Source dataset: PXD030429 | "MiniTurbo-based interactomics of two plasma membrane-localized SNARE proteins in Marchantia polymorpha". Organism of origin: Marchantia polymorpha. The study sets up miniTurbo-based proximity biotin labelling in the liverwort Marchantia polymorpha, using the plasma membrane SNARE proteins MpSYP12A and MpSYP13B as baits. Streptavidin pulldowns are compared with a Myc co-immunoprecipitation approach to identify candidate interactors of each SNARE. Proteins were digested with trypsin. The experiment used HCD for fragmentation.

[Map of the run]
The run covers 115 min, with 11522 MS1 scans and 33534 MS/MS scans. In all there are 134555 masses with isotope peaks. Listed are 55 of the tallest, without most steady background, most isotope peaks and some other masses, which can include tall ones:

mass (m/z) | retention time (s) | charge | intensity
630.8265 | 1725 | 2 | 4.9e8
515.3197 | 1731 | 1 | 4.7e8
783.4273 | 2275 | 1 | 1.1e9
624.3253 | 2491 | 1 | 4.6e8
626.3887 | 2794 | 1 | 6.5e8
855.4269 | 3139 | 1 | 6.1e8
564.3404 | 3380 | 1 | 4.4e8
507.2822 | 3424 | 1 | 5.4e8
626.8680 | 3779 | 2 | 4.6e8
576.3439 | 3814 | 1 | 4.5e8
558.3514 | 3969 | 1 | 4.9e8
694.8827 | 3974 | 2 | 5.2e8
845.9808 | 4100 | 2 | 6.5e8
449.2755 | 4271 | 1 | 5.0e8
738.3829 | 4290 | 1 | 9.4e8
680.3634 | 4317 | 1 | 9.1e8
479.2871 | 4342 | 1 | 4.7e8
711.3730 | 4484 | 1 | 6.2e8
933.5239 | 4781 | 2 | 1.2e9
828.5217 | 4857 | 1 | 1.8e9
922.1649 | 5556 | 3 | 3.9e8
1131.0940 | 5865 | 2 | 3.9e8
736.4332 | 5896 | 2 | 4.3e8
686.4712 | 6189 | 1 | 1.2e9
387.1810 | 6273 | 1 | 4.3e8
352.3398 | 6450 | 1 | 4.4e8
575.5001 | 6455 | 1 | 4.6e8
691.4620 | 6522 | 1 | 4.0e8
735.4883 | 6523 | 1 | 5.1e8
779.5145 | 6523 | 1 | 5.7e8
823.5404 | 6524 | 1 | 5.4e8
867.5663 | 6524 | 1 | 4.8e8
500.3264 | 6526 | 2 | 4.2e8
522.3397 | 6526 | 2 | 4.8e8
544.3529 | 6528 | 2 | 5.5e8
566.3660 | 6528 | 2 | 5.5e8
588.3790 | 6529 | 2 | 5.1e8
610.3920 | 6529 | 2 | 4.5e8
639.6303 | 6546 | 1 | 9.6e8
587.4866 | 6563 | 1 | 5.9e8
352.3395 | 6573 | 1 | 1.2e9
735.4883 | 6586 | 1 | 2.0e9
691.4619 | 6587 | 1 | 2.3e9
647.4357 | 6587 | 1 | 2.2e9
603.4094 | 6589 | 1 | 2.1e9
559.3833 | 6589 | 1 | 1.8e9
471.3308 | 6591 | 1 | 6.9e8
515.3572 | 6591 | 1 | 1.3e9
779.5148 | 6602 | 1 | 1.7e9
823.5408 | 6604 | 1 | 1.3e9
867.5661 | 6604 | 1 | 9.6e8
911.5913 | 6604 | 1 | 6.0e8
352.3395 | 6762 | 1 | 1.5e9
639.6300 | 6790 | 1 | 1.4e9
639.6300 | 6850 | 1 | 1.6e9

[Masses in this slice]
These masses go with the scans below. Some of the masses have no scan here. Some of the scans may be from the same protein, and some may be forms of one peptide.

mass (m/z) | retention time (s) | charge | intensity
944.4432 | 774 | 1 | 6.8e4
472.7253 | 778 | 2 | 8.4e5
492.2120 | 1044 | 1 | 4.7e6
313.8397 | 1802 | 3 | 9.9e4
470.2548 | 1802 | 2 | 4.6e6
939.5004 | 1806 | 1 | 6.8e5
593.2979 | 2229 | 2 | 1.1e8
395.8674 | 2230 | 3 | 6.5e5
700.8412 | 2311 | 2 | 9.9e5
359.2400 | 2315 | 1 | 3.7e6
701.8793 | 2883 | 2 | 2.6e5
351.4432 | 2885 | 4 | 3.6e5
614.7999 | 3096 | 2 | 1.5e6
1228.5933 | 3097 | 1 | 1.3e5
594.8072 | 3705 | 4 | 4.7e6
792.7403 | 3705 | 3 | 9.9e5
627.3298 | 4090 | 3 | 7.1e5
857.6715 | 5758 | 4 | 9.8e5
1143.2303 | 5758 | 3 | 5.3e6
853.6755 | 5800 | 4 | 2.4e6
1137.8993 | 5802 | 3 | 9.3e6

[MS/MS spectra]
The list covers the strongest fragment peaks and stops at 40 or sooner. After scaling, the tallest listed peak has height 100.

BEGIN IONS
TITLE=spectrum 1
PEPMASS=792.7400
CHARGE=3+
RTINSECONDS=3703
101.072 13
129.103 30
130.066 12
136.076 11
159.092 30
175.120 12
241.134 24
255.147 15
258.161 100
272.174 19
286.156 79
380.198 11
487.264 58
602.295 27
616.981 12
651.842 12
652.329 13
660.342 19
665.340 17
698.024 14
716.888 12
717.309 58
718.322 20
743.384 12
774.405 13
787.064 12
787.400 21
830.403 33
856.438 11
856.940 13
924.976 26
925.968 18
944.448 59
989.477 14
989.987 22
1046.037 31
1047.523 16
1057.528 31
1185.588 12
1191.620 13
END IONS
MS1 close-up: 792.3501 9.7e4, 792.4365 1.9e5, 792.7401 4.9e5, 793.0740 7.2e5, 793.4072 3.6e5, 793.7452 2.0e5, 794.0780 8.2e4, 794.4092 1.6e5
Labelled peaks:
* 258.161 = a2
* 286.156 = b2
* 944.448 = y8
* 487.264 = y4
* 717.309 = y6
* 830.403 = y7
* 1057.528 = y9
* 1046.037 = y18++
* 159.092 = W immonium
* 602.295 = y5
* 924.976 = y16++
* 989.987 = y17++ M+1
* 787.400 = prec-NH3+++ M+1
* 660.342 = b11++
* 272.174 = y2
* 665.340 = b5
* 255.147 = y2-NH3
* 989.477 = y17++
* 856.940 = y15++ M+1
* 1191.620 = b10
* 101.072 = Q immonium
* 787.064 = prec-NH3+++
* 175.120 = y1
* 716.888 = b12++
* 1185.588 = y10
* 651.842 = b11-NH3++
* 856.438 = y15++
Possible identities:
1. WVIEHQVGNKQLNIDDTNPR, probability 99%
From: C-CAP/cofactor C-like domain-containing protein (AXG93_613s1030, A0A176VNS2)

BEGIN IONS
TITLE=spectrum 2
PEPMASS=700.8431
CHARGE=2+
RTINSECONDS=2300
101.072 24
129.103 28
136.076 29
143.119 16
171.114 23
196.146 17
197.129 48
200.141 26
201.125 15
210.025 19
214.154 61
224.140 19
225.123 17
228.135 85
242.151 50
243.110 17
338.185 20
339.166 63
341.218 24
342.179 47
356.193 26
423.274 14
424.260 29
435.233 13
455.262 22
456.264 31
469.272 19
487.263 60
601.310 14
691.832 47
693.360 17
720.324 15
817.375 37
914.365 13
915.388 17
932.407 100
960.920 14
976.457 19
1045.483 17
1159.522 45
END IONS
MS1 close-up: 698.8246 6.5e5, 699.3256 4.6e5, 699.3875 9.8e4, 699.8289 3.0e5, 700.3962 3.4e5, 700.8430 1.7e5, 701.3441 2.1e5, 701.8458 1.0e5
Labelled peaks:
* 932.407 = y8
* 228.135 = LN internal
* 339.166 = b3-NH3
* 214.154 = a2
* 487.263 = y4
* 242.151 = b2
* 691.832 = prec-H2O++
* 1159.522 = y10
* 817.375 = y7
* 356.193 = b3
* 200.141 = LN-CO internal
* 101.072 = a1
* 341.218 = LNI internal
* 338.185 = b3-H2O
* 469.272 = b4
* 224.140 = b2-H2O
* 1045.483 = y9
* 225.123 = b2-NH3
* 915.388 = y8-NH3
* 601.310 = y5
Possible identities:
1. QLNIDDTNPRQS, probability 99%
From: C-CAP/cofactor C-like domain-containing protein (AXG93_613s1030, A0A176VNS2)

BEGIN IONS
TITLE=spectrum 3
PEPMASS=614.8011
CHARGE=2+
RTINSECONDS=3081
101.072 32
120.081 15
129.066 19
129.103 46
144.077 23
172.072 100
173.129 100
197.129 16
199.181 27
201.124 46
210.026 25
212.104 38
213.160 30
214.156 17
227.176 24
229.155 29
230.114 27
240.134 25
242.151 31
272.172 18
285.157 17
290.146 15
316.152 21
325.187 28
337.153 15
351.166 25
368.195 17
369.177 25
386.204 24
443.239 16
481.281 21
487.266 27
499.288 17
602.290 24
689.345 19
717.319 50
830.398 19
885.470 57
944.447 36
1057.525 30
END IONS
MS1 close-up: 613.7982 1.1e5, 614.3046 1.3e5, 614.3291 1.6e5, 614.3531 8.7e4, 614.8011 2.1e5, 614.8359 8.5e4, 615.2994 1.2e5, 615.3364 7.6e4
Compared with scan 1, this peptide measures about 1147.61 Da lighter. Shared peaks include that scan's y2, y4, y5, y6, y7, y8 and y9.
Labelled peaks:
* 172.072 = b1
* 717.319 = y6
* 944.447 = y8
* 101.072 = Q immonium
* 1057.525 = y9
* 487.266 = y4
* 602.290 = y5
* 144.077 = a1
* 830.398 = y7
* 272.172 = y2
* 285.157 = b2
Possible identities:
1. [Carbamyl]-QLNIDDTNPR, probability 90%
From: C-CAP/cofactor C-like domain-containing protein (AXG93_613s1030, A0A176VNS2)

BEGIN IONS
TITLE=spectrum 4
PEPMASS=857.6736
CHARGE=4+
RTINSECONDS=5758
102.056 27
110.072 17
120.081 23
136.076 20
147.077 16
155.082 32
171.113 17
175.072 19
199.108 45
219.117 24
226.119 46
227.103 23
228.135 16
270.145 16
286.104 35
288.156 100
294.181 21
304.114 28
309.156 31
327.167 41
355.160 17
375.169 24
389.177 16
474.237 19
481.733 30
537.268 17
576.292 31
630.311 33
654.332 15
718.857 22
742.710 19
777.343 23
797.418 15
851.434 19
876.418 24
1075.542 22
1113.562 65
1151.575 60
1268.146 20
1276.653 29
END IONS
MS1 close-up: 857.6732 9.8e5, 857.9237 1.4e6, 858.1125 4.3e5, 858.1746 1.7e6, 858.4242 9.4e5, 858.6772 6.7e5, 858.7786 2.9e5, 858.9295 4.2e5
Labelled peaks:
* 1113.562 = y19++
* 1151.575 = y9
* 226.119 = PGA internal
* 199.108 = TP internal
* 327.167 = PGAT internal
* 286.104 = b3-H2O
* 630.311 = b6
* 155.082 = PG internal
* 576.292 = y9++
* 304.114 = b3
* 102.056 = E immonium
* 375.169 = NIM[Oxidation] internal
* 876.418 = b8
* 227.103 = PE internal
* 777.343 = b7
* 120.081 = F immonium
* 294.181 = y2
* 742.710 = y19+++
* 175.072 = b2
* 851.434 = y23+++
* 474.237 = VNIM[Oxidation] internal
* 537.268 = y4
* 110.072 = H immonium
* 171.113 = TP-CO internal
* 355.160 = PEQ internal
* 147.077 = a2
* 228.135 = NI internal
* 270.145 = ATP internal
* 797.418 = y6
Possible identities:
1. SSEVNIM[Oxidation]VPGATPEADLVEHALPEQFLNEFK, probability 90%
From: C-CAP/cofactor C-like domain-containing protein (AXG93_613s1030, A0A176VNS2)

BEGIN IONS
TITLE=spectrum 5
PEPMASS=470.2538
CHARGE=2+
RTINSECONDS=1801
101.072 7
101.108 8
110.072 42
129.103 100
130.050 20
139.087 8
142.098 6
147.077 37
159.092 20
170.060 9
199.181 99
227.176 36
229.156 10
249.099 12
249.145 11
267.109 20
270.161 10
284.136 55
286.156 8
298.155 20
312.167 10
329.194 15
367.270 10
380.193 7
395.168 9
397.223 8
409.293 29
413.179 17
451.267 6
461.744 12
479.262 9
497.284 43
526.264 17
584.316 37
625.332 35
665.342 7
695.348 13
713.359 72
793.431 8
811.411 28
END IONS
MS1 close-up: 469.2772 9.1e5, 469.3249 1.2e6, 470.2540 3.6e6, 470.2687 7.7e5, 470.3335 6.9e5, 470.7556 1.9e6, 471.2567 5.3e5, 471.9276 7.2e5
Labelled peaks:
* 284.136 = y2
* 110.072 = H immonium
* 147.077 = y1
* 625.332 = y5
* 811.411 = y6
* 267.109 = y2-NH3
* 298.155 = b2-NH3
* 159.092 = W immonium
* 130.050 = y1-NH3
* 526.264 = y4
* 413.179 = y3
* 461.744 = prec-NH3++
* 479.262 = VIEH internal
* 395.168 = y3-H2O
* 397.223 = b6++
* 101.108 = a1
* 793.431 = b6
* 380.193 = IEH internal
* 101.072 = Q immonium
Possible identities:
1. KWVIEHQ, probability 90%
From: C-CAP/cofactor C-like domain-containing protein (AXG93_613s1030, A0A176VNS2)

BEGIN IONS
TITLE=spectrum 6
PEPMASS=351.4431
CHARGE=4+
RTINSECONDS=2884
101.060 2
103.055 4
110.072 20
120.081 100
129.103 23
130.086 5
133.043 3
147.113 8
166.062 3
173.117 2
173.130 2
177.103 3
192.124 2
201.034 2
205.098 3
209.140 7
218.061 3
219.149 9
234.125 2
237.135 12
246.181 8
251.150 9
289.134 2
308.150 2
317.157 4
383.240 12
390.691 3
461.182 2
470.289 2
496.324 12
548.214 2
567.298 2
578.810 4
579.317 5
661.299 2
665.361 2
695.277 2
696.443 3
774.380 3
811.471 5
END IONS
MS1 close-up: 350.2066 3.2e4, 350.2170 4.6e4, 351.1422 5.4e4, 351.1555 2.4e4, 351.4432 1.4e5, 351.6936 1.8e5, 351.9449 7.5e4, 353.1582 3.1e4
Labelled peaks:
* 120.081 = F immonium
* 129.103 = y1-H2O
* 110.072 = H immonium
* 237.135 = HV internal
* 383.240 = y3
* 496.324 = y4
* 219.149 = a2
* 251.150 = IH internal
* 147.113 = y1
* 246.181 = y2
* 209.140 = HV-CO internal
* 130.086 = y1-NH3
* 811.471 = y7
* 579.317 = y10++ M+1
* 578.810 = y10++
* 177.103 = FG-CO internal
* 133.043 = C(cam) immonium
* 205.098 = FG internal
* 218.061 = GC[Carbamidomethyl] internal
* 696.443 = y6
* 192.124 = y3++
* 461.182 = GC[Carbamidomethyl]KD internal
* 470.289 = y8++
* 289.134 = C[Carbamidomethyl]K internal
Possible identities:
1. VFGC[Carbamidomethyl]KDSIIHVK, probability 99%
From: C-CAP/cofactor C-like domain-containing protein (AXG93_613s1030, A0A176VNS2)

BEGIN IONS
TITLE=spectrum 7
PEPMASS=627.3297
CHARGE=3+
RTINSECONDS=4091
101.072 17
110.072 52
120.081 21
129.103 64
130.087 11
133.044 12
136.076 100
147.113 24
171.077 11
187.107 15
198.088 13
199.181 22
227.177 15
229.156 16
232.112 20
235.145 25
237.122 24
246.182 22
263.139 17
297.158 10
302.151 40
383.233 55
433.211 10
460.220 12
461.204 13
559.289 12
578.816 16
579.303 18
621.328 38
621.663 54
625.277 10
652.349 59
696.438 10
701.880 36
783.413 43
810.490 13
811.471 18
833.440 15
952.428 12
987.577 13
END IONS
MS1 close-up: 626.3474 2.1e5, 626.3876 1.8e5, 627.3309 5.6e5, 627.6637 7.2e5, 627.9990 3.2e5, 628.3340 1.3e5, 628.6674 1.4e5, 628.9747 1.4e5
Against scan 6, this peptide measures about 477.22 Da heavier. The peaks in common include scan 6's y1, y2, y6, y7 and y10++.
Labelled peaks:
* 136.076 = Y immonium
* 129.103 = y1-H2O
* 652.349 = y11++
* 621.663 = prec-NH3+++
* 110.072 = H immonium
* 783.413 = y13++
* 621.328 = prec-H2O+++
* 701.880 = y12++
* 235.145 = VY-CO internal
* 147.113 = y1
* 246.182 = y2
* 199.181 = II-CO internal
* 120.081 = F immonium
* 811.471 = y7
* 101.072 = a1
* 263.139 = VY internal
* 578.816 = y10++
* 229.156 = y2-NH3
* 187.107 = SV internal
* 227.177 = II internal
* 461.204 = b4-NH3
* 198.088 = b2-H2O
* 460.220 = b4-H2O
* 559.289 = b5-H2O
* 133.044 = C(cam) immonium
* 130.087 = y1-NH3
* 696.438 = y6
* 297.158 = b3-H2O
Possible identities:
1. QSVYVFGC[Carbamidomethyl]KDSIIHVK, probability 99%
From: C-CAP/cofactor C-like domain-containing protein (AXG93_613s1030, A0A176VNS2)

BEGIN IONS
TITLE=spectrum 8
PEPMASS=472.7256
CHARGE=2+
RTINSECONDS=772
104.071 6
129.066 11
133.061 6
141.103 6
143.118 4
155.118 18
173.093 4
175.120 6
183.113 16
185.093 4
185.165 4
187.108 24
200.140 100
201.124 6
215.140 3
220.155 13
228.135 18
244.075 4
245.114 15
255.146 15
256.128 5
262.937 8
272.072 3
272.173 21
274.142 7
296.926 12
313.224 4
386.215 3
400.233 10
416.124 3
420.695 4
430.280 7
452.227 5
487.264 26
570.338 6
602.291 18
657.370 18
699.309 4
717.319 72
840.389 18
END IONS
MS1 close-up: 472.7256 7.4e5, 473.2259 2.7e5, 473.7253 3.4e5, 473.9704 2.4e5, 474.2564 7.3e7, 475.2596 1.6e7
Compared with scan 1, this peptide measures about 1431.76 Da lighter. The peaks in common include that scan's y1, y2, y4, y5 and y6.
Labelled peaks:
* 200.140 = a2
* 717.319 = y6
* 487.264 = y4
* 272.173 = y2
* 228.135 = b2
* 602.291 = y5
* 255.146 = y2-NH3
* 175.120 = y1
* 699.309 = y6-H2O
* 386.215 = y3
Possible identities:
1. NIDDTNPR, probability 99%
From: C-CAP/cofactor C-like domain-containing protein (AXG93_613s1030, A0A176VNS2)

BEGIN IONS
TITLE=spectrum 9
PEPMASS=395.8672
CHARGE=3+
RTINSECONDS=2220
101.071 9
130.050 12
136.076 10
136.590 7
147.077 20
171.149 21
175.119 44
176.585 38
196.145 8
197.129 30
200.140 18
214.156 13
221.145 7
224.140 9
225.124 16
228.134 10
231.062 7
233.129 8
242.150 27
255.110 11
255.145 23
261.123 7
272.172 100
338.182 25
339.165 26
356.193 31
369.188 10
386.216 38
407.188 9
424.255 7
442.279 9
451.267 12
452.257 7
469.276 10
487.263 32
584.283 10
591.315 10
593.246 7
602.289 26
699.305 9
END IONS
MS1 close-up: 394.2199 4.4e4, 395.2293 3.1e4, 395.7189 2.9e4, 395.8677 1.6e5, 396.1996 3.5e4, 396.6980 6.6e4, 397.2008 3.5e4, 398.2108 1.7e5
Compared with scan 3, the neutral mass is about 43.01 Da lighter. Recurring here: scan 3's y2, y4 and y5. Moved by the same mass: that scan's b2 to 242.150.
Labelled peaks:
* 272.172 = y2
* 175.119 = y1
* 386.216 = y3
* 487.263 = y4
* 356.193 = b3
* 242.150 = b2
* 339.165 = b3-NH3
* 602.289 = y5
* 338.182 = b3-H2O
* 255.145 = y2-NH3
* 200.140 = LN-CO internal
* 225.124 = b2-NH3
* 214.156 = a2
* 451.267 = b4-H2O
* 369.188 = y3-NH3
* 228.134 = LN internal
* 584.283 = y5-H2O
* 469.276 = b4
* 699.305 = y6-H2O
* 101.071 = a1
* 407.188 = y7-NH3++
* 224.140 = b2-H2O
* 136.590 = y2++
* 231.062 = DD internal
Possible identities:
1. QLNIDDTNPR, probability 99%
From: C-CAP/cofactor C-like domain-containing protein (AXG93_613s1030, A0A176VNS2)

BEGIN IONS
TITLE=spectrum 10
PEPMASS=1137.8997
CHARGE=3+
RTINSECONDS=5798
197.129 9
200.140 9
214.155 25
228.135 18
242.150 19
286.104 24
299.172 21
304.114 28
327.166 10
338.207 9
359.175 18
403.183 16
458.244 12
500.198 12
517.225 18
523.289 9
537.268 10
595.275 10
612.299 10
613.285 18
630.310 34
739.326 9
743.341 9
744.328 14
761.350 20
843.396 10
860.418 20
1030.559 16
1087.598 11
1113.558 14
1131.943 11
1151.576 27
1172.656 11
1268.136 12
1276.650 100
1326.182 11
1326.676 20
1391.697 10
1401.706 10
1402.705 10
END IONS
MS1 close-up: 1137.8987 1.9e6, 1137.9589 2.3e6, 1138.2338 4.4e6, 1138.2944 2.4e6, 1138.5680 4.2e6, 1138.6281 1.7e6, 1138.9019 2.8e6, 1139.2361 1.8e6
Compared with scan 4, this peptide measures about 15.99 Da lighter. The peaks in common include that scan's b3, b6, y4, y9 and y19++. Shifted by that mass: scan 4's b7 to 761.350, b8 to 860.418.
Labelled peaks:
* 1276.650 = y23++
* 630.310 = b6
* 304.114 = b3
* 1151.576 = y9
* 286.104 = b3-H2O
* 761.350 = b7
* 1326.676 = y24++ M+1
* 860.418 = b8
* 613.285 = b6-NH3
* 359.175 = NIM internal
* 228.135 = NI internal
* 517.225 = b5
* 403.183 = b4
* 744.328 = b7-NH3
* 1113.558 = y19++
* 500.198 = b5-NH3
* 1268.136 = y23-NH3++
* 458.244 = VNIM internal
* 1326.182 = y24++
* 612.299 = b6-H2O
* 327.166 = PGAT internal
* 537.268 = y4
* 843.396 = b8-NH3
* 1391.697 = y25++
* 197.129 = VP internal
* 743.341 = b7-H2O
* 200.140 = NI-CO internal
Possible identities:
1. SSEVNIMVPGATPEADLVEHALPEQFLNEFK, probability 90%
From: C-CAP/cofactor C-like domain-containing protein (AXG93_613s1030, A0A176VNS2)

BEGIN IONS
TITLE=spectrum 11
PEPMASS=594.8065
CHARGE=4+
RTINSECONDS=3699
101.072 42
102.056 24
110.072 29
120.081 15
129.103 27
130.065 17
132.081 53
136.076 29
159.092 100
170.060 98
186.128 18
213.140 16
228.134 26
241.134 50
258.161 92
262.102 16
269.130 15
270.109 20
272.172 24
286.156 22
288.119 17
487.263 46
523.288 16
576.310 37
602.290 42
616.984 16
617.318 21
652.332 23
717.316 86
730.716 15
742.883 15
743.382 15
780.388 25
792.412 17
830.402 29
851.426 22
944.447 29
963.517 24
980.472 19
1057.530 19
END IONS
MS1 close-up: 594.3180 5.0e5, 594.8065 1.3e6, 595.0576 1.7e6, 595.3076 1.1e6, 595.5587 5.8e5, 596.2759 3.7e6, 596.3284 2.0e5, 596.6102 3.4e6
The same neutral mass as scan 1, at another charge and at about the same time. Recurring here: scan 1's b2, y2, y4, y5, y6, y7, y8 and y9.
Labelled peaks:
* 159.092 = W immonium
* 258.161 = a2
* 717.316 = y6
* 487.263 = y4
* 101.072 = Q immonium
* 602.290 = y5
* 830.402 = y7
* 944.447 = y8
* 110.072 = H immonium
* 228.134 = QV internal
* 102.056 = E immonium
* 272.172 = y2
* 286.156 = b2
* 617.318 = y16+++ M+1
* 1057.530 = y9
* 792.412 = y14++
* 616.984 = y16+++
* 743.382 = y13++ M+1
* 730.716 = y19+++
* 742.883 = y13++
Possible identities:
1. WVIEHQVGNKQLNIDDTNPR, probability 99%
From: C-CAP/cofactor C-like domain-containing protein (AXG93_613s1030, A0A176VNS2)

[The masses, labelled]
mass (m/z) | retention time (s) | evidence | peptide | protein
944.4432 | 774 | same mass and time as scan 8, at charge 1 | NIDDTNPR | C-CAP/cofactor C-like domain-containing protein (A0A176VNS2)
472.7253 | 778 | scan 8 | NIDDTNPR | C-CAP/cofactor C-like domain-containing protein (A0A176VNS2)
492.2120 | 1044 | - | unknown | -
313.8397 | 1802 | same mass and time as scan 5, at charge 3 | KWVIEHQ | C-CAP/cofactor C-like domain-containing protein (A0A176VNS2)
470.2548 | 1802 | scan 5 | KWVIEHQ | C-CAP/cofactor C-like domain-containing protein (A0A176VNS2)
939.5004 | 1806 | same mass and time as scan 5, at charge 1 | KWVIEHQ | C-CAP/cofactor C-like domain-containing protein (A0A176VNS2)
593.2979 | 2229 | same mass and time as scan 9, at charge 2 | QLNIDDTNPR | C-CAP/cofactor C-like domain-containing protein (A0A176VNS2)
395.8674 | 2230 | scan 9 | QLNIDDTNPR | C-CAP/cofactor C-like domain-containing protein (A0A176VNS2)
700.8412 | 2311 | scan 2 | QLNIDDTNPRQS | C-CAP/cofactor C-like domain-containing protein (A0A176VNS2)
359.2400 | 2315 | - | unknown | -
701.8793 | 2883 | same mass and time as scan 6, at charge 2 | VFGC[Carbamidomethyl]KDSIIHVK | C-CAP/cofactor C-like domain-containing protein (A0A176VNS2)
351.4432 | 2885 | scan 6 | VFGC[Carbamidomethyl]KDSIIHVK | C-CAP/cofactor C-like domain-containing protein (A0A176VNS2)
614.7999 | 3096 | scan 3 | [Carbamyl]-QLNIDDTNPR | C-CAP/cofactor C-like domain-containing protein (A0A176VNS2)
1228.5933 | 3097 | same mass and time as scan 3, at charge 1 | [Carbamyl]-QLNIDDTNPR | C-CAP/cofactor C-like domain-containing protein (A0A176VNS2)
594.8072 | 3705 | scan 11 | WVIEHQVGNKQLNIDDTNPR | C-CAP/cofactor C-like domain-containing protein (A0A176VNS2)
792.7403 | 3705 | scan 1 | WVIEHQVGNKQLNIDDTNPR | C-CAP/cofactor C-like domain-containing protein (A0A176VNS2)
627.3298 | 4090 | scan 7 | QSVYVFGC[Carbamidomethyl]KDSIIHVK | C-CAP/cofactor C-like domain-containing protein (A0A176VNS2)
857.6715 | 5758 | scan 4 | SSEVNIM[Oxidation]VPGATPEADLVEHALPEQFLNEFK | C-CAP/cofactor C-like domain-containing protein (A0A176VNS2)
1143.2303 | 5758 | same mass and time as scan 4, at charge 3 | SSEVNIM[Oxidation]VPGATPEADLVEHALPEQFLNEFK | C-CAP/cofactor C-like domain-containing protein (A0A176VNS2)
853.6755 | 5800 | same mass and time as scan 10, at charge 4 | SSEVNIMVPGATPEADLVEHALPEQFLNEFK | C-CAP/cofactor C-like domain-containing protein (A0A176VNS2)
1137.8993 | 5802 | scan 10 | SSEVNIMVPGATPEADLVEHALPEQFLNEFK | C-CAP/cofactor C-like domain-containing protein (A0A176VNS2)

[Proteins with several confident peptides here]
- Scans 1, 2, 3, 4, 5, 6, 7, 8, 9, 10 and 11: 8 peptides of C-CAP/cofactor C-like domain-containing protein (AXG93_613s1030, A0A176VNS2). These scans cover residues 370-406 and 476-506 of its 520 residues.